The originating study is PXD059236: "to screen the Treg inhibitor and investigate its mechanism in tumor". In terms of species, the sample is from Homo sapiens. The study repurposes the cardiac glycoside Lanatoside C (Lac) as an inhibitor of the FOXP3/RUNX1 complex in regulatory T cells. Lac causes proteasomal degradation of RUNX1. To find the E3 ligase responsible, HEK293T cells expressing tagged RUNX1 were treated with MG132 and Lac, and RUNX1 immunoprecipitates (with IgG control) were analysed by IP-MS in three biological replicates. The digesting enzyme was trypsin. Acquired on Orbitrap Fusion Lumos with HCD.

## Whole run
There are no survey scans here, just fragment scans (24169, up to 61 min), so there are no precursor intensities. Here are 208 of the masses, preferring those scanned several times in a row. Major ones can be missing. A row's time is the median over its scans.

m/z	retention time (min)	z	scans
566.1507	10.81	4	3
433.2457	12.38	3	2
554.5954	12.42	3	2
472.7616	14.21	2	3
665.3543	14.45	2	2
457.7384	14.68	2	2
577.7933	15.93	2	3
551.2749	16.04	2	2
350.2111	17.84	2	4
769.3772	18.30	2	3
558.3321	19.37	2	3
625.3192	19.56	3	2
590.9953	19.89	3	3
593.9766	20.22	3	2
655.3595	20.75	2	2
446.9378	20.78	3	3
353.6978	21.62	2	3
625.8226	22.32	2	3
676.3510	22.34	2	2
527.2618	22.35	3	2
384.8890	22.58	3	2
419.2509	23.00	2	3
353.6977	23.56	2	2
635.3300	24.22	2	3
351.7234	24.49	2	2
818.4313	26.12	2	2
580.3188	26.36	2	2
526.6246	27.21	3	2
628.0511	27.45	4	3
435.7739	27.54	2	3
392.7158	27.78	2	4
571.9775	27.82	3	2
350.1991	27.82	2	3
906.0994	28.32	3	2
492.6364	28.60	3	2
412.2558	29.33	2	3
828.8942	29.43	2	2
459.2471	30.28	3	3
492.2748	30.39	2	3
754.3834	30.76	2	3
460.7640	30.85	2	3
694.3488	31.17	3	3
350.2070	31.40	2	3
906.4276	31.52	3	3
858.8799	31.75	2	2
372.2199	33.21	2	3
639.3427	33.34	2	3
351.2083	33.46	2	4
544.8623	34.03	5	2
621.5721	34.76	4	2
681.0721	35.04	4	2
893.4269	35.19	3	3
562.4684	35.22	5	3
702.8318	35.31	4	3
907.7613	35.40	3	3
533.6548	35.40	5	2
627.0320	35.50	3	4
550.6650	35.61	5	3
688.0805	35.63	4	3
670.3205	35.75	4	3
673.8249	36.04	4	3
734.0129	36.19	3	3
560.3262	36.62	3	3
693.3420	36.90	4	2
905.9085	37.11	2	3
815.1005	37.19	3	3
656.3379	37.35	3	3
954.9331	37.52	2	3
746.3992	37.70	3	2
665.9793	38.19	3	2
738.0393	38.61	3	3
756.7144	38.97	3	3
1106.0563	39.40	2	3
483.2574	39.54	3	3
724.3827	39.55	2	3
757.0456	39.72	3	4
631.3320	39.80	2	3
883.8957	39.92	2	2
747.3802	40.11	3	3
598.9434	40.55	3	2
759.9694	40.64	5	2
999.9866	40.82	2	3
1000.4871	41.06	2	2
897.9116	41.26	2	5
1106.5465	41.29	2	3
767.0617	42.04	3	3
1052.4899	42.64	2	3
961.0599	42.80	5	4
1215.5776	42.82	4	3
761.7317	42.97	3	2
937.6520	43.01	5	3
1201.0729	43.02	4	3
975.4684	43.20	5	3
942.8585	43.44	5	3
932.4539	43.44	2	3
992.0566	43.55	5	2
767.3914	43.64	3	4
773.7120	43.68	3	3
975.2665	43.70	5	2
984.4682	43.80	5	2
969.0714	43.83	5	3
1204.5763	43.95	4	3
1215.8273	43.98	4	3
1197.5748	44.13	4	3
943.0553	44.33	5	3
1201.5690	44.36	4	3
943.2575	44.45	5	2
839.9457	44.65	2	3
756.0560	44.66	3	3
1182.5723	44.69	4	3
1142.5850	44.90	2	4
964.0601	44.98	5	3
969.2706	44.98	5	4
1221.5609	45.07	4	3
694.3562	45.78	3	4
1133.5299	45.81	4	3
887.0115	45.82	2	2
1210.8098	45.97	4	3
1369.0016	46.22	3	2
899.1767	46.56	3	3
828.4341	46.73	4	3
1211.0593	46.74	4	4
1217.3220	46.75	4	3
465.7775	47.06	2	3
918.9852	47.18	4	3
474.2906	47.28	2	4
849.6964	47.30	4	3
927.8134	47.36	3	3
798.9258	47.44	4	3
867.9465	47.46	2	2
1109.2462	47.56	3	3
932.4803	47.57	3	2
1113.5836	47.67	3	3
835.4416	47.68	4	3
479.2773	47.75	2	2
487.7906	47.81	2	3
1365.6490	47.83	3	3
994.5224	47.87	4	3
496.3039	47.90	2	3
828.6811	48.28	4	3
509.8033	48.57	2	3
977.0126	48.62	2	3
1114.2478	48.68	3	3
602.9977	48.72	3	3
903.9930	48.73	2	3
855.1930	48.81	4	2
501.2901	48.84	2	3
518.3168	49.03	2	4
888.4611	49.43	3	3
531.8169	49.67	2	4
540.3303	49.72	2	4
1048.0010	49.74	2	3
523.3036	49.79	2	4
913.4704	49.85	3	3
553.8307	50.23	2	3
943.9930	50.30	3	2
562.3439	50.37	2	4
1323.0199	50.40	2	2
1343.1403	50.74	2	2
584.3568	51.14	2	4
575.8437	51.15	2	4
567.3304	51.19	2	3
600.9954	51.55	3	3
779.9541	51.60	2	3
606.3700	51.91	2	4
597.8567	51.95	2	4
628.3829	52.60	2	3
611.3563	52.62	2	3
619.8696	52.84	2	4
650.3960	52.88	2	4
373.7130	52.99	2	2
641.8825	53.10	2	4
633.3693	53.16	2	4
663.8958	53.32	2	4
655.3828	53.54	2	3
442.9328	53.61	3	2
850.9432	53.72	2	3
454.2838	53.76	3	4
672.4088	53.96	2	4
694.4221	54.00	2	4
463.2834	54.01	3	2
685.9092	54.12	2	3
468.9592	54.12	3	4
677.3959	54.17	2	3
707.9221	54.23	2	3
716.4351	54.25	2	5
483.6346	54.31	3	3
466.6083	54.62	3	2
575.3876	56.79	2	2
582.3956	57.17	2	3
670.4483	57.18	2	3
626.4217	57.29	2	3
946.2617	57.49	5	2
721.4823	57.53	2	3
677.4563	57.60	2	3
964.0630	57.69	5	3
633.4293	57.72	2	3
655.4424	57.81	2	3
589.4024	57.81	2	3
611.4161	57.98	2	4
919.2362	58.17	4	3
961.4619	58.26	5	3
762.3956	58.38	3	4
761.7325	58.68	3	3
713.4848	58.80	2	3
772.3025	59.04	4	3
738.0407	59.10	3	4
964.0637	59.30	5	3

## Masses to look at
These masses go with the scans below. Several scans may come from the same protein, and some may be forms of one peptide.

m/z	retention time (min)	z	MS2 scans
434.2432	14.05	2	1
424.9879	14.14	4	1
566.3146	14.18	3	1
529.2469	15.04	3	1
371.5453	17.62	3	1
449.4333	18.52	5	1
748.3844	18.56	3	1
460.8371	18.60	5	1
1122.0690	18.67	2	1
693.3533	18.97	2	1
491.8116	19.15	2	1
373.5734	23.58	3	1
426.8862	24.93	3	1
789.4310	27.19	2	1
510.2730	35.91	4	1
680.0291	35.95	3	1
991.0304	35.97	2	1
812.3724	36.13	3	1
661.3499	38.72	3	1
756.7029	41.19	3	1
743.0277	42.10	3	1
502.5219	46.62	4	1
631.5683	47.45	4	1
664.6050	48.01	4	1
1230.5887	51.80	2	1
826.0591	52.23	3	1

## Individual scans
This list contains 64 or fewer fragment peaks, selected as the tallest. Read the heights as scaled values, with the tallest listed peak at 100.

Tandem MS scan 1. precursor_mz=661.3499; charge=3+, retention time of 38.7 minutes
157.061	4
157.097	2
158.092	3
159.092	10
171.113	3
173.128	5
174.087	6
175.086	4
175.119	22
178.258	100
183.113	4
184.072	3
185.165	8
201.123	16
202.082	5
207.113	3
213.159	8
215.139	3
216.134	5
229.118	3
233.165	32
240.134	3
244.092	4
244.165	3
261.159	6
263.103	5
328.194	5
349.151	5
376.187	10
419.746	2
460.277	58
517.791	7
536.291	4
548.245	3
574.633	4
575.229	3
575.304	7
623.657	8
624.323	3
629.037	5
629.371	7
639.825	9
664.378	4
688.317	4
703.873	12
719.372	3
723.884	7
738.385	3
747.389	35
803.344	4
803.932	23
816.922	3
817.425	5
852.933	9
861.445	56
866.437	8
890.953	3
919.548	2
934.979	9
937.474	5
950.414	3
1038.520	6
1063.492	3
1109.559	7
Leading candidate: LFN(deam)LSKEDDVRQYVVR
Est. probability: 99%
Source protein: Small ribosomal subunit protein eS6 (RPS6, P62753)
Fragment annotation: 175.119 y1, 664.378 y5, 919.548 y7, 460.277 y7^2+, 517.791 y8^2+, 575.304 y9^2+, 639.825 y10^2+, 703.873 y11^2+, 747.389 y12^2+, 803.932 y13^2+, 536.291 y13^3+, 861.445 y14^2+, 574.633 y14^3+, 934.979 y15^2+, 623.657 y15^3+, 261.159 b2, 376.187 b3, 1063.492 b9, 158.092 y1-17, 738.385 y12-18^2+, 852.933 y14-17^2+, 233.165 a2, 173.128 internal LS-28, 183.113 internal LS-18, 201.123 internal LS, 216.134 internal SK, 229.118 internal N(deam)L, 263.103 internal FN(deam)

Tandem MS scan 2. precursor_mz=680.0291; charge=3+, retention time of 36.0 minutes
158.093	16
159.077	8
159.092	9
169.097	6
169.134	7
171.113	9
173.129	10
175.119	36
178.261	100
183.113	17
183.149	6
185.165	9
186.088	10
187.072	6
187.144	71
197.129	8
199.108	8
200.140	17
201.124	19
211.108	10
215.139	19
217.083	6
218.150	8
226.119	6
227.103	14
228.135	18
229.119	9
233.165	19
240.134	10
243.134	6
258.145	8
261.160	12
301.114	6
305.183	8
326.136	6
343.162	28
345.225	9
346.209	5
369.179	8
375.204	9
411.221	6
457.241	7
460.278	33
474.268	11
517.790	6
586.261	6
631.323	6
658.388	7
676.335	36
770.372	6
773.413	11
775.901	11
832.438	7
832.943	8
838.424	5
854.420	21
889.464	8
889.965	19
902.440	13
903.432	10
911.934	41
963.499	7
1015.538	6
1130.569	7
Leading candidate: LFNLSK(cam)EDDVRQYVVR
Est. probability: 15%
Close rivals: LFNLSKED(cam)DVRQYVVR 15%; none of these 70%
Source protein: Small ribosomal subunit protein eS6 (RPS6, P62753), if the peptide is right
Fragment annotation (top candidate): 175.119 y1, 460.278 y7^2+, 517.790 y8^2+, 775.901 y12^2+, 832.438 y13^2+, 261.160 b2, 375.204 b3, 158.093 y1-17, 233.165 a2, 832.943 y13^2+ iso1

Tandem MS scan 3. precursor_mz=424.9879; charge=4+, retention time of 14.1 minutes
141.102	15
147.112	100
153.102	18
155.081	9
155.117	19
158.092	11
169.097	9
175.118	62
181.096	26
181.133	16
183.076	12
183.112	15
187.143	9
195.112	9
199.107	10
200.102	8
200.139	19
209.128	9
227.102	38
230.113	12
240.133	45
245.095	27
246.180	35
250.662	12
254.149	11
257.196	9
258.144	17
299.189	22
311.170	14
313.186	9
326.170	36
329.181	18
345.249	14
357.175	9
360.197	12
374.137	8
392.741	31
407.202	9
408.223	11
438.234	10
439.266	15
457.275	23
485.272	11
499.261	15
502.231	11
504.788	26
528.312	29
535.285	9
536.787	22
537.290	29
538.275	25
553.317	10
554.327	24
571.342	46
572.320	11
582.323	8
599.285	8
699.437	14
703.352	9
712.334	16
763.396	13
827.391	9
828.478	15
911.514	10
Leading candidate: AKKEAPPM(ox)EKPEVVK
Est. probability: 99%
Source protein: Small ribosomal subunit protein uS19 (RPS15, P62841)
Fragment annotation: 147.112 y1, 246.180 y2, 345.249 y3, 571.342 y5, 699.437 y6, 828.478 y7, 536.787 y9^2+, 200.139 b2, 457.275 b4, 528.312 b5, 313.186 b6^2+, 209.128 b6^3+, 911.514 y8-64, 504.788 y9-64^2+, 183.112 b2-17, 439.266 b4-18, 311.170 internal KEA-18, 326.170 internal PEV, 329.181 internal KEA, 374.137 internal PM(ox)E, 502.231 internal PM(ox)EK, 599.285 internal PPM(ox)EK, 537.290 y9^2+ iso1

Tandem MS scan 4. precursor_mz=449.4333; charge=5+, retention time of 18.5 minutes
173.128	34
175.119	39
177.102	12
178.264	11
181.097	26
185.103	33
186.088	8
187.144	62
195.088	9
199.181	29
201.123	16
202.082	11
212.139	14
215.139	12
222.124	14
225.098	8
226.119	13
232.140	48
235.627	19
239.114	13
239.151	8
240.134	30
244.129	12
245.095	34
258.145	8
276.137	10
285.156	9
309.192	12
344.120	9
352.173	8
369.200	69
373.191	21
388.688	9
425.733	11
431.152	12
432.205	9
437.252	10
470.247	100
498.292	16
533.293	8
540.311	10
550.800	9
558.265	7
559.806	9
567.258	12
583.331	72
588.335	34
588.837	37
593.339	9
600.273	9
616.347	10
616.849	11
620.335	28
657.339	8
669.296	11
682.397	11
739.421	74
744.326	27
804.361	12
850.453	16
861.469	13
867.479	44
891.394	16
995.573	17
Leading candidate: ISGGNDKQGFPM(ox)KQGVLTHGR
Est. probability: 99%
Source protein: Small ribosomal subunit protein eS6 (RPS6, P62753)
Fragment annotation: 175.119 y1, 232.140 y2, 369.200 y3, 185.103 y3^2+, 470.247 y4, 235.627 y4^2+, 583.331 y5, 682.397 y6, 739.421 y7, 867.479 y8, 995.573 y9, 498.292 y9^2+, 620.335 y11^2+, 850.453 y15^2+, 201.123 b2, 258.145 b3, 352.173 y3-17, 425.733 y8-17^2+, 588.335 y11-64^2+, 240.134 b3-18, 173.128 a2, 186.088 internal QG, 187.144 internal LT-28, 195.088 internal HG, 202.082 internal SGG, 215.139 internal LT, 239.114 internal TH, 244.129 internal DK, 245.095 internal PM(ox), 276.137 internal M(ox)K, 285.156 internal QGV, 344.120 internal GGND, 373.191 internal PM(ox)K, 657.339 internal PM(ox)KQGV, 588.837 y11-64^2+ iso1

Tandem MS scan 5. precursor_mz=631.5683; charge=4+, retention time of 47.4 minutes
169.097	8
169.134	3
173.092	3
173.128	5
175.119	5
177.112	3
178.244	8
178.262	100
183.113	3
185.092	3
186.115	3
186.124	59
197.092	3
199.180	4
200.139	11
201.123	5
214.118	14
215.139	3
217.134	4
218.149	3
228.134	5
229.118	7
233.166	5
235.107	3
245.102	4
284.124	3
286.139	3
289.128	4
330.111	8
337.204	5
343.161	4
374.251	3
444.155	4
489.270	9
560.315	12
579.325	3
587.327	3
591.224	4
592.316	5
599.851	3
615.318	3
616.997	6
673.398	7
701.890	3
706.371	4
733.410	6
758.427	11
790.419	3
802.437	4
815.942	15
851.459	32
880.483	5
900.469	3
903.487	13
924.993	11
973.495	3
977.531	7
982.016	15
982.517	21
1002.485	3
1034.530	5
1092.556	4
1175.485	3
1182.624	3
Leading candidate: NVEAM(ox)NFADIERTITELGEKAR
Est. probability: 99%
Source protein: Dihydrolipoyllysine-residue succinyltransferase component of 2-oxoglutarate dehydrogenase complex, mitochondrial (DLST, P36957)
Fragment annotation: 175.119 y1, 374.251 y3, 560.315 y5, 673.398 y6, 337.204 y6^2+, 802.437 y7, 903.487 y8, 701.890 y12^2+, 758.427 y13^2+, 815.942 y14^2+, 851.459 y15^2+, 924.993 y16^2+, 616.997 y16^3+, 982.016 y17^2+, 214.118 b2, 343.161 b3, 973.495 y17-17^2+, 197.092 b2-17, 186.124 a2, 200.139 internal KA, 201.123 internal VE-28, 215.139 internal TI, 229.118 internal VE, 982.517 y17^2+ iso1

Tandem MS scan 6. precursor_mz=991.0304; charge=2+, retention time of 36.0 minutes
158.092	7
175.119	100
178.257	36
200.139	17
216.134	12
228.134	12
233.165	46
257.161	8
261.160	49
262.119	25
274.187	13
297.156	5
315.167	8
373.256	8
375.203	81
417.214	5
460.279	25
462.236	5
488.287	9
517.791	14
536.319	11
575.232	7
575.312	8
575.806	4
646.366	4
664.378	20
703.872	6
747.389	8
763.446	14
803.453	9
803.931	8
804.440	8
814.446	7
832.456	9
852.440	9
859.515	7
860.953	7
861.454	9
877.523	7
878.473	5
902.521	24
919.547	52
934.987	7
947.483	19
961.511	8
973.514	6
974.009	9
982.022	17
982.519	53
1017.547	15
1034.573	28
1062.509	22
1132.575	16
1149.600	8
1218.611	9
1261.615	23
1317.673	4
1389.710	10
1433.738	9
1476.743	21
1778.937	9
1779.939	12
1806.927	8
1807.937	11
Against scan 1, this peptide measures about 0.98 Da lighter. Shared peaks include that scan's b2, y1, y5, y7, y8^2+, y11^2+, y12^2+ and y13^2+. Shifted by that mass, divided by the ion's charge: that scan's b3 to 375.203, b9 to 1062.509, y14^2+ to 860.953.
Leading candidate: LFNLSKEDDVRQYVVR
Est. probability: 99%
Source protein: Small ribosomal subunit protein eS6 (RPS6, P62753)
Fragment annotation: 175.119 y1, 274.187 y2, 373.256 y3, 536.319 y4, 664.378 y5, 919.547 y7, 1034.573 y8, 517.791 y8^2+, 1149.600 y9, 703.872 y11^2+, 747.389 y12^2+, 803.931 y13^2+, 860.953 y14^2+, 261.160 b2, 375.203 b3, 488.287 b4, 832.456 b7, 947.483 b8, 1062.509 b9, 1317.673 b11, 1806.927 b15, 158.092 y1-17, 257.161 y2-17, 803.453 y6-17, 902.521 y7-17, 1017.547 y8-17, 1132.575 y9-17, 1261.615 y10-17, 1389.710 y11-17, 1476.743 y12-17, 852.440 y14-17^2+, 814.446 b7-18, 233.165 a2, 1778.937 a15, 982.022 parent-18^2+, 982.519 parent-17^2+, 200.139 internal NL-28, 216.134 internal SK, 228.134 internal NL, 262.119 internal FN, 297.156 internal NLS-18, 315.167 internal NLS, 462.236 internal FNLS, 861.454 y14^2+ iso1, 1779.939 a15 iso1, 1807.937 b15 iso1

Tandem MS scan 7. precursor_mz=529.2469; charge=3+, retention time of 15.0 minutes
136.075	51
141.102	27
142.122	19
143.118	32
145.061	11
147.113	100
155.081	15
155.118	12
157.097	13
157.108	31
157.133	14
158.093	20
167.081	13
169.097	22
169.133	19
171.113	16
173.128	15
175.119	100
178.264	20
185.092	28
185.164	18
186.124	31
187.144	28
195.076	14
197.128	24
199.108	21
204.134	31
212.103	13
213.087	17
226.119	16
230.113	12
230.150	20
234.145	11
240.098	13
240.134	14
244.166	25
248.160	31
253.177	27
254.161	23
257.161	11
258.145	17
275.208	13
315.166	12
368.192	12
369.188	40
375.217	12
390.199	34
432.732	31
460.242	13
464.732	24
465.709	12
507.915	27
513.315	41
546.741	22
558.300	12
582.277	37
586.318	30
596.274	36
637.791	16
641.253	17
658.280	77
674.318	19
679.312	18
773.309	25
Leading candidate: RPDSSDDRYVM(ox)TK
Est. probability: 99%
Source protein: Zinc finger RNA-binding protein (ZFR, Q96KR1)
Fragment annotation: 147.113 y1, 248.160 y2, 464.732 y7^2+, 254.161 b2, 369.188 b3, 658.280 b6, 773.309 b7, 546.741 b9^2+, 596.274 b10^2+, 230.150 y2-18, 432.732 y7-64^2+, 641.253 b6-17, 507.915 parent-64^3+, 136.075 Y immonium

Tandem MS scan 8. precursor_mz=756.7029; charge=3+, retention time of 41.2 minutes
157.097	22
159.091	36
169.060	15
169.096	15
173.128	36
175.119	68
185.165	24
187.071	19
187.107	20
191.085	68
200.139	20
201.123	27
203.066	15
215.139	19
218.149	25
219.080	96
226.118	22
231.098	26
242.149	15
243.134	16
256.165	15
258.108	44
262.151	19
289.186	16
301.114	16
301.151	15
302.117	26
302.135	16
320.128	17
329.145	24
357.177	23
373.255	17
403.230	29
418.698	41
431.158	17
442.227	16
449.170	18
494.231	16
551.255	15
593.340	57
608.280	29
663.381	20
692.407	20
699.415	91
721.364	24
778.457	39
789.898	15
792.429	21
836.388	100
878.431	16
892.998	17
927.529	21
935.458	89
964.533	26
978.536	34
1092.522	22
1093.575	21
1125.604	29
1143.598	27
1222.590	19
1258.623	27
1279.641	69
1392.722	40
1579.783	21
Leading candidate: M(ox)ATEVAADALGEEWK(cam)GYVVR
Est. probability: 75%
Close rivals: none of these 25%
Source protein: Small ribosomal subunit protein eS6 (RPS6, P62753), if the peptide is right
Fragment annotation: 175.119 y1, 373.255 y3, 593.340 y5, 778.457 y6, 964.533 y7, 1093.575 y8, 1279.641 y10, 1392.722 y11, 789.898 y13^2+, 219.080 b2, 320.128 b3, 449.170 b4, 302.117 b3-18, 431.158 b4-18, 191.085 a2, 242.149 internal VAA, 258.108 internal AAD, 302.135 internal ATE, 329.145 internal AADA, 357.177 internal VAAD, 159.091 W immonium

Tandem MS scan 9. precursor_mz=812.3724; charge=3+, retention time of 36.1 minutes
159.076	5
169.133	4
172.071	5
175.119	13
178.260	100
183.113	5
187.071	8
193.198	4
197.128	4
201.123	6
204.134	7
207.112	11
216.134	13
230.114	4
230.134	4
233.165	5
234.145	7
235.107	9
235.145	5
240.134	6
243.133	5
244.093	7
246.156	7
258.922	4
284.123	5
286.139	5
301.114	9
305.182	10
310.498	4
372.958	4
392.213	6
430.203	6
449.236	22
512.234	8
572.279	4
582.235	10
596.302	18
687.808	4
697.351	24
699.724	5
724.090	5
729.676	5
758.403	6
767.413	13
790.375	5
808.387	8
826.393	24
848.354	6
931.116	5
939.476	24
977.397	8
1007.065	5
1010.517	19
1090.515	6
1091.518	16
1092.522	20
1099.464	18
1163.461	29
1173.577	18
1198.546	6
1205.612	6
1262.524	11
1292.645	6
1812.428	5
Leading candidate: GGEATRM(ox)EEGEVYAIETFGSTGK
Est. probability: 99%
Source protein: Methionine aminopeptidase 2 (METAP2, P50579)
Fragment annotation: 204.134 y2, 305.182 y3, 392.213 y4, 449.236 y5, 596.302 y6, 697.351 y7, 826.393 y8, 939.476 y9, 1010.517 y10, 1173.577 y11, 244.093 b3, 572.279 b6, 848.354 b8, 977.397 b9, 1163.461 b11, 582.235 b11^2+, 1262.524 b12, 808.387 y8-18, 1099.464 b11-64, 286.139 internal GEV

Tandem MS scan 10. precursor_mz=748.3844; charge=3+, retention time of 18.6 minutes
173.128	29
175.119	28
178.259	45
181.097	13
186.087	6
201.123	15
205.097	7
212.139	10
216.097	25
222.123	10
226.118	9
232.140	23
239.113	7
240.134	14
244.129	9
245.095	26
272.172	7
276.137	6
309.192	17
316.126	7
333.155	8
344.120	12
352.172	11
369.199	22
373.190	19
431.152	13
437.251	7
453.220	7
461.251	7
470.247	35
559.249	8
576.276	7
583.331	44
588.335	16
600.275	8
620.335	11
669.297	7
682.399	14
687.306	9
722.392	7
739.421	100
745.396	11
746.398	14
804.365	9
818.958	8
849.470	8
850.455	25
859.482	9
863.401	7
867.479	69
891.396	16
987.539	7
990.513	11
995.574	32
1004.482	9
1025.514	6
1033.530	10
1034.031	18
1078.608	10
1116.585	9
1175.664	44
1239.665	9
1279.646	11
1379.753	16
The same neutral mass as scan 4, in a different charge state and at about the same time. Recurring here: that scan's y4, y5, y6, y7, y8, y9, y11^2+ and y15^2+.
Leading candidate: ISGGNDKQGFPM(ox)KQGVLTHGR
Est. probability: 99%
Source protein: Small ribosomal subunit protein eS6 (RPS6, P62753)
Fragment annotation: 175.119 y1, 232.140 y2, 369.199 y3, 470.247 y4, 583.331 y5, 682.399 y6, 739.421 y7, 867.479 y8, 995.574 y9, 1239.665 y11, 620.335 y11^2+, 850.455 y15^2+, 201.123 b2, 1004.482 b10, 352.172 y3-17, 453.220 y4-17, 849.470 y8-18, 1078.608 y10-64, 1175.664 y11-64, 588.335 y11-64^2+, 1379.753 y13-64, 240.134 b3-18, 173.128 a2, 186.087 internal QG, 205.097 internal GF, 239.113 internal TH, 244.129 internal DK, 245.095 internal PM(ox), 276.137 internal M(ox)K, 316.126 internal SGGN, 333.155 internal QGF, 344.120 internal GGND, 373.190 internal PM(ox)K, 461.251 internal KQGF

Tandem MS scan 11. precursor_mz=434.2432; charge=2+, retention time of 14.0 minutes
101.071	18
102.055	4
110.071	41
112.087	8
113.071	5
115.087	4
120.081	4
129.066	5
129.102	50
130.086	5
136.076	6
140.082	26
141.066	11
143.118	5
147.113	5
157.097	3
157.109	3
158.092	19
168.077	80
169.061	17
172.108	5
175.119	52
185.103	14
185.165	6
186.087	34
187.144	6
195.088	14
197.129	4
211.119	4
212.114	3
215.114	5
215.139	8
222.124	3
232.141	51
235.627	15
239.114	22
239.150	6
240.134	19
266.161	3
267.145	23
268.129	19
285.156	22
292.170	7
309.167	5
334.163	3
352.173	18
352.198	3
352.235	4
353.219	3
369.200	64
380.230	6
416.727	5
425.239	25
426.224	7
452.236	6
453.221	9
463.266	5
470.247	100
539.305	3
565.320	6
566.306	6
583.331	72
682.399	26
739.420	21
Compared with scan 4, the neutral mass is about 1375.66 Da lighter. The peaks in common include scan 4's y1, y2, y3, y4, y4^2+, y5, y6 and y7.
Leading candidate: QGVLTHGR
Est. probability: 99%
Source protein: Small ribosomal subunit protein eS6 (RPS6, P62753)
Fragment annotation: 175.119 y1, 232.141 y2, 369.200 y3, 470.247 y4, 235.627 y4^2+, 583.331 y5, 292.170 y5^2+, 682.399 y6, 739.420 y7, 186.087 b2, 285.156 b3, 157.109 y1-18, 215.114 y2-17, 352.173 y3-17, 452.236 y4-18, 453.221 y4-17, 565.320 y5-18, 566.306 y5-17, 168.077 b2-18, 169.061 b2-17, 267.145 b3-18, 268.129 b3-17, 380.230 b4-18, 101.071 a1, 158.092 a2, 425.239 parent-18^2+, 129.102 internal GV-28, 157.097 internal GV, 187.144 internal LT-28, 195.088 internal HG, 197.129 internal LT-18, 211.119 internal TH-28, 215.139 internal LT, 239.114 internal TH, 352.198 internal LTH, 110.071 H immonium, 112.087 R-17 immonium

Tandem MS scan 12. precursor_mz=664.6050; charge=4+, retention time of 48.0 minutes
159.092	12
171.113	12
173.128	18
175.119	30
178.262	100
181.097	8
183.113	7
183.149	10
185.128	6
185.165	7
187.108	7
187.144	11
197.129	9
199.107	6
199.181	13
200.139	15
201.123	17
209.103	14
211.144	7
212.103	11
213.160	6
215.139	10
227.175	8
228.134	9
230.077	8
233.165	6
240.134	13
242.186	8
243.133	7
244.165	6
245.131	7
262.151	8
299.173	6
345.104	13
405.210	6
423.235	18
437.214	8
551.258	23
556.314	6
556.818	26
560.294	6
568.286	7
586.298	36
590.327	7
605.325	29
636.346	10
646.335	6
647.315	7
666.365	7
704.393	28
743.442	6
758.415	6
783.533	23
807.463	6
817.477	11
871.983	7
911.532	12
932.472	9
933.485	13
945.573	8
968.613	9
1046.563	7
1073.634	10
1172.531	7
Leading candidate: HATIYPTEEELQAVQKIVSITER
Est. probability: 99%
Source protein: Zinc finger RNA-binding protein (ZFR, Q96KR1)
Fragment annotation: 175.119 y1, 405.210 y3, 605.325 y5, 704.393 y6, 817.477 y7, 945.573 y8, 1073.634 y9, 807.463 y14^2+, 871.983 y15^2+, 209.103 b2, 423.235 b4, 586.298 b5, 568.286 b5-18, 299.173 internal QAV

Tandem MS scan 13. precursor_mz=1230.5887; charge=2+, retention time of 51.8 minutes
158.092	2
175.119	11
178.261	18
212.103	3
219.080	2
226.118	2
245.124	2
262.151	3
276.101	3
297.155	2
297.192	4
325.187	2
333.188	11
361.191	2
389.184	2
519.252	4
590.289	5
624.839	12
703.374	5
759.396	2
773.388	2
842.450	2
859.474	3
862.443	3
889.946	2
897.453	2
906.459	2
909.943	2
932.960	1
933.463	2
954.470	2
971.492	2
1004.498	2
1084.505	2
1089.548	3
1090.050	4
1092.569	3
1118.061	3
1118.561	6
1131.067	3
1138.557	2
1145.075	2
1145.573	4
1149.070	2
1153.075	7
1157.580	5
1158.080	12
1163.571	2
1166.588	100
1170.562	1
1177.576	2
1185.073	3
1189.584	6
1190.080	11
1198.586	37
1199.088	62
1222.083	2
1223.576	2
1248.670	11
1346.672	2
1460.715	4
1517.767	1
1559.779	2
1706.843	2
Leading candidate: AM(ox)GIM(ox)NSFVNDIFERIAGEASR
Est. probability: 99%
Source protein: Histone H2B type 1-C/E/F/G/I (H2BC4, P62807) (or a close relative)
Fragment annotation: 175.119 y1, 262.151 y2, 333.188 y3, 519.252 y5, 590.289 y6, 703.374 y7, 859.474 y8, 1248.670 y11, 624.839 y11^2+, 862.443 y15^2+, 219.080 b2, 276.101 b3, 389.184 b4, 158.092 y1-17, 245.124 y2-17, 842.450 y8-17, 971.492 y9-17, 1118.561 y10-17, 1346.672 y12-17, 1460.715 y13-17, 1559.779 y14-17, 1706.843 y15-17, 897.453 y16-17^2+, 954.470 y17-17^2+, 212.103 b3-64, 325.187 b4-64, 361.191 a4, 1198.586 parent-64^2+, 1222.083 parent-17^2+, 1199.088 parent-64^2+ iso1

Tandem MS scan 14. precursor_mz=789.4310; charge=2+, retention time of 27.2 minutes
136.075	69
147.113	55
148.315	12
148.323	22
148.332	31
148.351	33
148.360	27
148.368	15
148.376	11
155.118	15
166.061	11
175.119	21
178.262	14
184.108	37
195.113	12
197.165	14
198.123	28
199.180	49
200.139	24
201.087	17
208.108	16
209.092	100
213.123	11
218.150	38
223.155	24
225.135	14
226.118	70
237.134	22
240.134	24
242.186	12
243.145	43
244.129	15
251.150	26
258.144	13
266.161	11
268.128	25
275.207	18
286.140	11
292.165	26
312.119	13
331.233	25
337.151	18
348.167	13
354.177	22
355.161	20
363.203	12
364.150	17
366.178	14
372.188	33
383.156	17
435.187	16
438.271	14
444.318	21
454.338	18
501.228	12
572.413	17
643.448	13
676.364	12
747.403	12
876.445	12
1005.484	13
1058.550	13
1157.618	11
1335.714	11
Leading candidate: NKEEAAEYAKLLAK
Est. probability: 99%
Source protein: Small ribosomal subunit protein eS6 (RPS6, P62753)
Fragment annotation: 147.113 y1, 218.150 y2, 331.233 y3, 444.318 y4, 572.413 y5, 643.448 y6, 1335.714 y12, 243.145 b2, 372.188 b3, 501.228 b4, 200.139 y2-18, 225.135 b2-18, 226.118 b2-17, 354.177 b3-18, 355.161 b3-17, 363.203 internal YAK, 364.150 internal AEY, 435.187 internal AAEY, 136.075 Y immonium

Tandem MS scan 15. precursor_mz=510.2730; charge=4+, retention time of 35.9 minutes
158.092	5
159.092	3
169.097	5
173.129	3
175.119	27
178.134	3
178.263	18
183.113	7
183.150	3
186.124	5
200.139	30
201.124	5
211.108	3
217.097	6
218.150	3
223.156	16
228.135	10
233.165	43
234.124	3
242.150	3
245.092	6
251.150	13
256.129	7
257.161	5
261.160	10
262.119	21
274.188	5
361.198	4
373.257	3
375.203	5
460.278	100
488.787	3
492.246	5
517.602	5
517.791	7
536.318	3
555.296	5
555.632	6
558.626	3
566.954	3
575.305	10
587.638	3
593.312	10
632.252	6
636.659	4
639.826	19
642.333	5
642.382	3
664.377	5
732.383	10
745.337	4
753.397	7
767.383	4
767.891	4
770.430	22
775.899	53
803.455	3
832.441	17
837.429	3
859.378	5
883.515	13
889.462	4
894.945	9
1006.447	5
Compared with scan 6, this peptide measures about 57.02 Da heavier. The peaks in common include that scan's b2, b3, y1, y2, y3, y4, y5 and y8^2+. Shifted by that mass, divided by the ion's charge: that scan's y11^2+ to 732.383, y12^2+ to 775.899, y13^2+ to 832.441.
Leading candidate: LFNLSK(cam)EDDVRQYVVR
Est. probability: 90%
Source protein: Small ribosomal subunit protein eS6 (RPS6, P62753)
Fragment annotation: 175.119 y1, 274.188 y2, 373.257 y3, 536.318 y4, 664.377 y5, 460.278 y7^2+, 517.791 y8^2+, 575.305 y9^2+, 639.826 y10^2+, 732.383 y11^2+, 775.899 y12^2+, 517.602 y12^3+, 832.441 y13^2+, 555.296 y13^3+, 593.312 y14^3+, 642.333 y15^3+, 261.160 b2, 375.203 b3, 158.092 y1-17, 257.161 y2-17, 803.455 y6-17, 767.383 y12-17^2+, 233.165 a2, 173.129 internal LS-28, 183.113 internal LS-18, 200.139 internal NL-28, 201.124 internal LS, 228.135 internal NL, 234.124 internal FN-28, 262.119 internal FN, 555.632 y13^3+ iso1, 767.891 y12-17^2+ iso1

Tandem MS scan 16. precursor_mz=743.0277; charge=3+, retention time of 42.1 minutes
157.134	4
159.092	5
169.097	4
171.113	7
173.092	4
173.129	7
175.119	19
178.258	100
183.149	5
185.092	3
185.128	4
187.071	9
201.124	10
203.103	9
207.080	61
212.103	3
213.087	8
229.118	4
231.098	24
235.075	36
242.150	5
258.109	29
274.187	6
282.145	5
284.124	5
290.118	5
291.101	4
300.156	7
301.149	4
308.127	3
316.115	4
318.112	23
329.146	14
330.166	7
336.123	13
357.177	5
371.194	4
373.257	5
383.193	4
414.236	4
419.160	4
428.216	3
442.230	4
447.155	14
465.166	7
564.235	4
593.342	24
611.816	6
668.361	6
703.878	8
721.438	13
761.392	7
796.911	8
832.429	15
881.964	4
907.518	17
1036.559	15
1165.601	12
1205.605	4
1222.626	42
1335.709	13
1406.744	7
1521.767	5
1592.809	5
Leading candidate: M(diox)ATEVAADALGEEWKGYVVR
Est. probability: 85%
Close rivals: none of these 15%
Source protein: Small ribosomal subunit protein eS6 (RPS6, P62753)
Fragment annotation: 175.119 y1, 274.187 y2, 373.257 y3, 593.342 y5, 721.438 y6, 907.518 y7, 1036.559 y8, 1165.601 y9, 1222.626 y10, 611.816 y10^2+, 1335.709 y11, 668.361 y11^2+, 1406.744 y12, 703.878 y12^2+, 1521.767 y13, 761.392 y13^2+, 1592.809 y14, 796.911 y14^2+, 832.429 y15^2+, 881.964 y16^2+, 235.075 b2, 336.123 b3, 465.166 b4, 564.235 b5, 1205.605 y10-17, 318.112 b3-18, 447.155 b4-18, 207.080 a2, 308.127 a3, 157.134 internal AL-28, 171.113 internal VA, 173.092 internal AT, 185.128 internal AL, 187.071 internal AD, 201.124 internal EV-28, 203.103 internal TE-28, 213.087 internal TE-18, 229.118 internal EV, 231.098 internal TE, 242.150 internal VAA, 258.109 internal AAD, 282.145 internal EVA-18, 300.156 internal EVA, 316.115 internal GEE, 329.146 internal AADA, 330.166 internal TEV, 357.177 internal VAAD, 371.194 internal EVAA, 159.092 W immonium

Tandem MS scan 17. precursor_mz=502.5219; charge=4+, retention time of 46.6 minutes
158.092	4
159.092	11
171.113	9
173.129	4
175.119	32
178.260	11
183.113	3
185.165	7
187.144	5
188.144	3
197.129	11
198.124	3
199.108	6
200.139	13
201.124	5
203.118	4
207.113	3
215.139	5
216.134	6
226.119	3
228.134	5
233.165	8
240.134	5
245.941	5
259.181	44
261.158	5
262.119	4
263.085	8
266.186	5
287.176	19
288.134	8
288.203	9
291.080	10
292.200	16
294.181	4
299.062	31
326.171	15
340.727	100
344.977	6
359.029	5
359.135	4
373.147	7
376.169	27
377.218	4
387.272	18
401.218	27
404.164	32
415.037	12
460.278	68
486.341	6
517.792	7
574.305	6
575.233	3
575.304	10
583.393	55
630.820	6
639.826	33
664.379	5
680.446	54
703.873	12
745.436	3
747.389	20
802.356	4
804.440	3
Compared with scan 6, this peptide measures about 26.01 Da heavier. The peaks in common include scan 6's y1, y5, y8^2+, y11^2+ and y12^2+. Moved by the same mass: that scan's b2 to 287.176, b3 to 401.218.
Leading candidate: (+26)-LFNLSKEDDVRQYVVR
Est. probability: 80%
Close rivals: none of these 20%
Source protein: Small ribosomal subunit protein eS6 (RPS6, P62753), if the peptide is right
Fragment annotation: 175.119 y1, 664.379 y5, 460.278 y7^2+, 517.792 y8^2+, 575.304 y9^2+, 639.826 y10^2+, 703.873 y11^2+, 747.389 y12^2+, 574.305 y14^3+, 287.176 b2, 401.218 b3, 158.092 y1-17, 630.820 y10-18^2+, 259.181 a2

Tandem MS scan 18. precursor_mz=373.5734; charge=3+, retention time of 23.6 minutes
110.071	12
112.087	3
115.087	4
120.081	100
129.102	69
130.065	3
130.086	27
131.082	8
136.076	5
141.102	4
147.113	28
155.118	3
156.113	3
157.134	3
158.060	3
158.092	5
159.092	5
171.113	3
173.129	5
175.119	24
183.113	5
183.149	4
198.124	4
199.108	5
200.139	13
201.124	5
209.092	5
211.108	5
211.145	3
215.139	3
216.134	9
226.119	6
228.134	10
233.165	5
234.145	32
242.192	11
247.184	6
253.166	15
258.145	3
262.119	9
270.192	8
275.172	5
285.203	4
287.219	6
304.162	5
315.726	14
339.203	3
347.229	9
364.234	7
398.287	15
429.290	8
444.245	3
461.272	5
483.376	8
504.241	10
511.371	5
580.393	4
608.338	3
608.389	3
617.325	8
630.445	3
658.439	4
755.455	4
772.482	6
Leading candidate: IRKLFNLSK
Est. probability: 99%
Source protein: Small ribosomal subunit protein eS6 (RPS6, P62753)
Fragment annotation: 147.113 y1, 234.145 y2, 347.229 y3, 461.272 y4, 608.338 y5, 270.192 b2, 398.287 b3, 511.371 b4, 658.439 b5, 772.482 b6, 129.102 y1-18, 130.086 y1-17, 216.134 y2-18, 444.245 y4-17, 253.166 b2-17, 247.184 b4-18^2+, 755.455 b6-17, 483.376 a4, 630.445 a5, 173.129 internal LS-28, 183.113 internal LS-18, 200.139 internal NL-28, 201.124 internal LS, 228.134 internal NL, 262.119 internal FN, 285.203 internal RK, 112.087 R-17 immonium, 120.081 F immonium

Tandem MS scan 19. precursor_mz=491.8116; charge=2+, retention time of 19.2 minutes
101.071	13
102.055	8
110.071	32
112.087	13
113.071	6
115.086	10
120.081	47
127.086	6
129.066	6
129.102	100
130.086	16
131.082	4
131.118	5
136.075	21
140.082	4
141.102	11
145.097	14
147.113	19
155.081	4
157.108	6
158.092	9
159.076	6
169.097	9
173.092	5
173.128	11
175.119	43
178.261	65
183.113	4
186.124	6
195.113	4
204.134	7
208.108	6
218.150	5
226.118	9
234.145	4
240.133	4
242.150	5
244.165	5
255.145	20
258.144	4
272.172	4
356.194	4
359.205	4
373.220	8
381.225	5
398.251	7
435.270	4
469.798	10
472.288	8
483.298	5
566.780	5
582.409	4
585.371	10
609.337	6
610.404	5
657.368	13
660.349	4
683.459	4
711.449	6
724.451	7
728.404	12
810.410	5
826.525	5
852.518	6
Leading candidate: IQRLVTPR
Est. probability: 99%
Source protein: Small ribosomal subunit protein eS6 (RPS6, P62753)
Fragment annotation: 175.119 y1, 272.172 y2, 373.220 y3, 472.288 y4, 585.371 y5, 435.270 y7^2+, 242.150 b2, 398.251 b3, 610.404 b5, 711.449 b6, 157.108 y1-18, 158.092 y1-17, 255.145 y2-17, 356.194 y3-17, 724.451 y6-17, 381.225 b3-17, 582.409 a5, 683.459 a6, 483.298 parent-17^2+, 101.071 Q immonium, 112.087 R-17 immonium

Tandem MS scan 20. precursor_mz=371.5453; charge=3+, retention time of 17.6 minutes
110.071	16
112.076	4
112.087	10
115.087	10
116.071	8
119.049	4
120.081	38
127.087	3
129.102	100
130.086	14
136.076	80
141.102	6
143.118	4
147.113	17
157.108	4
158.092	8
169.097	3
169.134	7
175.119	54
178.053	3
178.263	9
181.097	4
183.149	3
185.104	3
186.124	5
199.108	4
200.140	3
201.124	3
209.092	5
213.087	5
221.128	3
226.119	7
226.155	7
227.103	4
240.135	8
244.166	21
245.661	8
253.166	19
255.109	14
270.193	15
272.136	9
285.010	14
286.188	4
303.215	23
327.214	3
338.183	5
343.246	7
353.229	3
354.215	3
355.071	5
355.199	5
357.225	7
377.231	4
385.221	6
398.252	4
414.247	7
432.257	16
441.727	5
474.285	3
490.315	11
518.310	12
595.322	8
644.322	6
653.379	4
Leading candidate: LRTFYEKR
Est. probability: 99%
Source protein: Small ribosomal subunit protein eS6 (RPS6, P62753)
Fragment annotation: 175.119 y1, 303.215 y2, 432.257 y3, 595.322 y4, 270.193 b2, 186.124 b3^2+, 518.310 b4, 157.108 y1-18, 158.092 y1-17, 286.188 y2-17, 414.247 y3-18, 253.166 b2-17, 127.087 b2-17^2+, 353.229 b3-18, 354.215 b3-17, 343.246 a3, 490.315 a4, 112.087 R-17 immonium, 120.081 F immonium, 136.076 Y immonium

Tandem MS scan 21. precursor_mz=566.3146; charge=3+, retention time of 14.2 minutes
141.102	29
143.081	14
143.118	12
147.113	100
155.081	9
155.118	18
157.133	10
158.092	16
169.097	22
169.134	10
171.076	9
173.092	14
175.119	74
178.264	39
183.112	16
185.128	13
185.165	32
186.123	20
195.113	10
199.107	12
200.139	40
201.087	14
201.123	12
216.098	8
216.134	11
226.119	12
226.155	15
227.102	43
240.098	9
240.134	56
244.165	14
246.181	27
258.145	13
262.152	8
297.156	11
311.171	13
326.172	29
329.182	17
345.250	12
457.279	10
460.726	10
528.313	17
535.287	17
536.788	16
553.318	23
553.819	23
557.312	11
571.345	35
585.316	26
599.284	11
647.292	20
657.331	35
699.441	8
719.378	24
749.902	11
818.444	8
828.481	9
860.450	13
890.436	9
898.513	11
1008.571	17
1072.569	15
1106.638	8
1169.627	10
The same neutral mass as scan 3, in a different charge state and at about the same time. Shared peaks include scan 3's b5, y1, y2, y3, y5, y6, y7 and y9^2+.
Leading candidate: AKKEAPPM(ox)EKPEVVK
Est. probability: 98%
Source protein: Small ribosomal subunit protein uS19 (RPS15, P62841)
Fragment annotation: 147.113 y1, 246.181 y2, 345.250 y3, 571.345 y5, 699.441 y6, 828.481 y7, 1072.569 y9, 536.788 y9^2+, 1169.627 y10, 585.316 y10^2+, 200.139 b2, 457.279 b4, 528.313 b5, 1008.571 y9-64, 553.318 y10-64^2+, 183.112 b2-17, 311.171 internal KEA-18, 326.172 internal PEV, 329.182 internal KEA, 599.284 internal PPM(ox)EK, 553.819 y10-64^2+ iso1

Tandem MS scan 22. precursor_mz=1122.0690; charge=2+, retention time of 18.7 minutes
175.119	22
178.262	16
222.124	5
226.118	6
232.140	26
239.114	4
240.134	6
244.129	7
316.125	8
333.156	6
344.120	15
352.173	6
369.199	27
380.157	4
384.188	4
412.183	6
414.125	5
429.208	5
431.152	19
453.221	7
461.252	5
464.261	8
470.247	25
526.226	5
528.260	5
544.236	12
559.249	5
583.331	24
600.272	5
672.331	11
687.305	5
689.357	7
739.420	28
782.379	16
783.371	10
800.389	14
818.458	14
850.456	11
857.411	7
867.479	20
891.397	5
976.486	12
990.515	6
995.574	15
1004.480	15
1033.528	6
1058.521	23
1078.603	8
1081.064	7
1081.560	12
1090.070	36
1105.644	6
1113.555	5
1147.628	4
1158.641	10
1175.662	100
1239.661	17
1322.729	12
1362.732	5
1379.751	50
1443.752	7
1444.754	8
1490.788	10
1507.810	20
The same neutral mass as scan 4, in a different charge state and at about the same time. The peaks in common include scan 4's y2, y3, y4, y5, y7, y8, y9 and y15^2+.
Leading candidate: ISGGNDKQGFPM(ox)KQGVLTHGR
Est. probability: 99%
Source protein: Small ribosomal subunit protein eS6 (RPS6, P62753)
Fragment annotation: 175.119 y1, 232.140 y2, 369.199 y3, 470.247 y4, 583.331 y5, 739.420 y7, 867.479 y8, 995.574 y9, 1239.661 y11, 1443.752 y13, 850.456 y15^2+, 429.208 b5, 544.236 b6, 672.331 b7, 800.389 b8, 857.411 b9, 1004.480 b10, 352.173 y3-17, 453.221 y4-17, 1175.662 y11-64, 1322.729 y12-64, 1379.751 y13-64, 1507.810 y14-64, 818.458 y15-64^2+, 240.134 b3-18, 412.183 b5-17, 526.226 b6-18, 782.379 b8-18, 976.486 a10, 1090.070 parent-64^2+, 1113.555 parent-17^2+, 239.114 internal TH, 244.129 internal DK, 316.125 internal SGGN, 333.156 internal QGF, 344.120 internal GGND, 461.252 internal KQGF, 1444.754 y13 iso1

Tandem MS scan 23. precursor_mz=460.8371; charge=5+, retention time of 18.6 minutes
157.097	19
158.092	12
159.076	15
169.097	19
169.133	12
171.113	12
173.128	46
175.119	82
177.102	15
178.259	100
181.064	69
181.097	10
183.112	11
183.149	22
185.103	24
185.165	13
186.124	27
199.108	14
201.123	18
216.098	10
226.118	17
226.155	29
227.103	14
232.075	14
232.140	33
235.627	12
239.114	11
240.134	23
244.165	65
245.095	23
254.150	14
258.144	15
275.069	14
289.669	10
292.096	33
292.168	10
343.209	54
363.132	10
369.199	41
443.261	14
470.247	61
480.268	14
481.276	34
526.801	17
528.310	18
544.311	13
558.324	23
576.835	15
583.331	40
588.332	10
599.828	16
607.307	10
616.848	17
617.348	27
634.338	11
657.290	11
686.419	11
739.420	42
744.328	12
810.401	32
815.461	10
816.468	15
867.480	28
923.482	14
Relative to scan 10, the neutral mass is about 57.02 Da heavier. Shared peaks include scan 10's b2, y1, y2, y3, y4, y5, y7 and y8.
Leading candidate: ISGGNDKQGFPM(ox)K(cam)QGVLTHGR
Est. probability: 75%
Close rivals: ISGGNDK(cam)QGFPM(ox)KQGVLTHGR 10%; none of these 15%
Source protein: Small ribosomal subunit protein eS6 (RPS6, P62753)
Fragment annotation (top candidate): 175.119 y1, 232.140 y2, 369.199 y3, 185.103 y3^2+, 470.247 y4, 235.627 y4^2+, 583.331 y5, 292.168 y5^2+, 739.420 y7, 867.480 y8, 526.801 y9^2+, 201.123 b2, 258.144 b3, 158.092 y1-17, 183.112 b2-18, 240.134 b3-18, 173.128 a2

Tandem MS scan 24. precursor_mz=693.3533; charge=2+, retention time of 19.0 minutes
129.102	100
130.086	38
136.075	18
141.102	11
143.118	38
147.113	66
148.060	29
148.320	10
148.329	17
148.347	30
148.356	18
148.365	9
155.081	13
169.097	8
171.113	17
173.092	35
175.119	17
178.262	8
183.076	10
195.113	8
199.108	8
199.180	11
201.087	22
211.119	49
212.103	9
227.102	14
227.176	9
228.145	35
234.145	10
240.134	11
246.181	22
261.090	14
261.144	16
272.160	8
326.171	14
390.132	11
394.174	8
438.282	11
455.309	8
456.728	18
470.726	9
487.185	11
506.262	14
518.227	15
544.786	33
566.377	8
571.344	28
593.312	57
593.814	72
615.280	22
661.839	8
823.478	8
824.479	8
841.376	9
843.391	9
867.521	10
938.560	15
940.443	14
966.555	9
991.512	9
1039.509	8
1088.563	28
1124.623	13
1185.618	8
Against scan 21, the neutral mass is about 311.23 Da lighter. Recurring here: that scan's y1, y2 and y5.
Leading candidate: EAPPM(diox)EKPEVVK
Est. probability: 90%
Source protein: Small ribosomal subunit protein uS19 (RPS15, P62841)
Fragment annotation: 147.113 y1, 246.181 y2, 571.344 y5, 991.512 y8, 1088.563 y9, 544.786 y9^2+, 1185.618 y10, 593.312 y10^2+, 201.087 b2, 129.102 y1-18, 130.086 y1-17, 183.076 b2-18, 173.092 a2, 326.171 internal PEV, 390.132 internal PM(diox)E, 487.185 internal PPM(diox)E, 518.227 internal PM(diox)EK, 615.280 internal PPM(diox)EK, 593.814 y10^2+ iso1

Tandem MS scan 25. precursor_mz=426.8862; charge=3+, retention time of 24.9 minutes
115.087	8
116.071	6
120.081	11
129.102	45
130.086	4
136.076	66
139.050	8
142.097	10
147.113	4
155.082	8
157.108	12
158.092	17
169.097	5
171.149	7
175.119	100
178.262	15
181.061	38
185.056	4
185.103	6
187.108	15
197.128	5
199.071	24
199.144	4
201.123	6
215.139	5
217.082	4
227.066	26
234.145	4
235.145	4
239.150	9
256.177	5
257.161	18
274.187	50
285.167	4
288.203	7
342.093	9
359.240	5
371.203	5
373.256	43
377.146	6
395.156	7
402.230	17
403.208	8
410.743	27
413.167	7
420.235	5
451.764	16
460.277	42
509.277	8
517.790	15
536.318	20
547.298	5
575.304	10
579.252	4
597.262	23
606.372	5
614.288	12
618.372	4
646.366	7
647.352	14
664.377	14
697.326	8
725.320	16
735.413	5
Against scan 6, the neutral mass is about 702.41 Da lighter. Shared peaks include scan 6's y1, y2, y3, y4, y5 and y8^2+.
Leading candidate: EDDVRQYVVR
Est. probability: 99%
Source protein: Small ribosomal subunit protein eS6 (RPS6, P62753)
Fragment annotation: 175.119 y1, 274.187 y2, 373.256 y3, 536.318 y4, 664.377 y5, 410.743 y6^2+, 460.277 y7^2+, 517.790 y8^2+, 575.304 y9^2+, 157.108 y1-18, 158.092 y1-17, 256.177 y2-18, 257.161 y2-17, 647.352 y5-17, 402.230 y6-17^2+, 451.764 y7-17^2+, 509.277 y8-17^2+, 227.066 b2-18, 342.093 b3-18, 597.262 b5-18, 725.320 b6-18, 217.082 a2, 171.149 internal VV-28, 199.144 internal VV, 285.167 internal RQ, 371.203 internal DVR, 547.298 internal VRQY, 136.076 Y immonium

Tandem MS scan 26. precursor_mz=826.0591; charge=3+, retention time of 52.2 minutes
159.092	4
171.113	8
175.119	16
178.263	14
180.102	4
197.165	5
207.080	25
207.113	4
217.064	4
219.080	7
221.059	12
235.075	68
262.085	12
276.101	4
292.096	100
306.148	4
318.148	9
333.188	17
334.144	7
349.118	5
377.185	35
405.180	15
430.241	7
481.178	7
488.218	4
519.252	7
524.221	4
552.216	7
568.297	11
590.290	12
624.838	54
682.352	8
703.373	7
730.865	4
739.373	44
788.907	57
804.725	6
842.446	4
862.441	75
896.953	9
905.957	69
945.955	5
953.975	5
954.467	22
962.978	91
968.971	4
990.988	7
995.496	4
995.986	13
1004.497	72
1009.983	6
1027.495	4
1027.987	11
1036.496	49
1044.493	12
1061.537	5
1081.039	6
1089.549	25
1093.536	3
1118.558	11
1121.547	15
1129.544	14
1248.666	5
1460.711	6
Relative to scan 13, the neutral mass is about 15.99 Da heavier. The peaks in common include that scan's y1, y3, y5, y6, y7, y11, y11^2+ and y15^2+. Moved by the same mass: scan 13's b2 to 235.075, b3 to 292.096, b4 to 405.180.
Leading candidate: AM(diox)GIM(ox)NSFVNDIFERIAGEASR
Est. probability: 90%
Source protein: Histone H2B type 1-C/E/F/G/I (H2BC4, P62807) (or a close relative)
Fragment annotation: 175.119 y1, 333.188 y3, 519.252 y5, 590.290 y6, 703.373 y7, 430.241 y8^2+, 568.297 y10^2+, 1248.666 y11, 624.838 y11^2+, 682.352 y12^2+, 739.373 y13^2+, 788.907 y14^2+, 862.441 y15^2+, 905.957 y16^2+, 962.978 y17^2+, 1036.496 y18^2+, 1121.547 y20^2+, 235.075 b2, 292.096 b3, 405.180 b4, 552.216 b5, 842.446 y8-17, 1118.558 y10-17, 1460.711 y13-17, 730.865 y13-17^2+, 896.953 y16-18^2+, 953.975 y17-18^2+, 954.467 y17-17^2+, 1004.497 y18-64^2+, 1027.495 y18-18^2+, 1027.987 y18-17^2+, 1089.549 y20-64^2+, 217.064 b2-18, 488.218 b5-64, 207.080 a2, 377.185 a4, 524.221 a5, 804.725 parent-64^3+, 171.113 internal GI, 221.059 internal M(diox)G, 262.085 internal M(ox)N, 318.148 internal GIM(ox), 334.144 internal M(diox)GI, 349.118 internal M(ox)NS, 481.178 internal M(diox)GIM(ox)

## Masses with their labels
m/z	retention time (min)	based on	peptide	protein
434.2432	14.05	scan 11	QGVLTHGR	RPS6
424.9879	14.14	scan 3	AKKEAPPM(ox)EKPEVVK	RPS15
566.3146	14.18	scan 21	AKKEAPPM(ox)EKPEVVK	RPS15
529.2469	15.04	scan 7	RPDSSDDRYVM(ox)TK	ZFR
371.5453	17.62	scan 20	LRTFYEKR	RPS6
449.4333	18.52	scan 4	ISGGNDKQGFPM(ox)KQGVLTHGR	RPS6
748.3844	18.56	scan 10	ISGGNDKQGFPM(ox)KQGVLTHGR	RPS6
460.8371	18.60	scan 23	ISGGNDKQGFPM(ox)K(cam)QGVLTHGR (site uncertain)	RPS6
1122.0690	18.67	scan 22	ISGGNDKQGFPM(ox)KQGVLTHGR	RPS6
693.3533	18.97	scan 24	EAPPM(diox)EKPEVVK	RPS15
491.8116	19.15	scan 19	IQRLVTPR	RPS6
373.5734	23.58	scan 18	IRKLFNLSK	RPS6
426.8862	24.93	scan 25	EDDVRQYVVR	RPS6
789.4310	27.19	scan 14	NKEEAAEYAKLLAK	RPS6
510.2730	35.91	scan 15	LFNLSK(cam)EDDVRQYVVR	RPS6
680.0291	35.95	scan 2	LFNLSK(cam)EDDVRQYVVR (only a guess)	RPS6, if the peptide is right
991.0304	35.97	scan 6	LFNLSKEDDVRQYVVR	RPS6
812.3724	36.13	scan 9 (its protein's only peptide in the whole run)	GGEATRM(ox)EEGEVYAIETFGSTGK	METAP2 (rests on one peptide)
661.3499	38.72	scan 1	LFN(deam)LSKEDDVRQYVVR	RPS6
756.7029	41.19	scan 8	M(ox)ATEVAADALGEEWK(cam)GYVVR (uncertain)	RPS6, if the peptide is right
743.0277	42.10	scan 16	M(diox)ATEVAADALGEEWKGYVVR	RPS6
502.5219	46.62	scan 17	(+26)-LFNLSKEDDVRQYVVR (uncertain)	RPS6, if the peptide is right
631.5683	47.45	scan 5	NVEAM(ox)NFADIERTITELGEKAR	DLST
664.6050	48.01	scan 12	HATIYPTEEELQAVQKIVSITER	ZFR
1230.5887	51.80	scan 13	AM(ox)GIM(ox)NSFVNDIFERIAGEASR	H2BC4 (or a close relative)
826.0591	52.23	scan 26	AM(diox)GIM(ox)NSFVNDIFERIAGEASR	H2BC4 (or a close relative)

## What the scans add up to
- Scans 1, 4, 6, 10, 11, 14, 15, 16, 18, 19, 20, 22, 23 and 25: 9 peptides of Small ribosomal subunit protein eS6 (RPS6, P62753). These scans cover residues 24-72, 141-159, 176-183 and 202-215 of its 249 residues. Scans 2, 8 and 17 may belong here too.
- Scans 3, 21 and 24: 2 peptides of Small ribosomal subunit protein uS19 (RPS15, P62841). These scans cover residues 63-77 of its 145 residues.
- Scans 7 and 12: 2 peptides of Zinc finger RNA-binding protein (ZFR, Q96KR1). These scans cover residues 718-753 of its 1074 residues.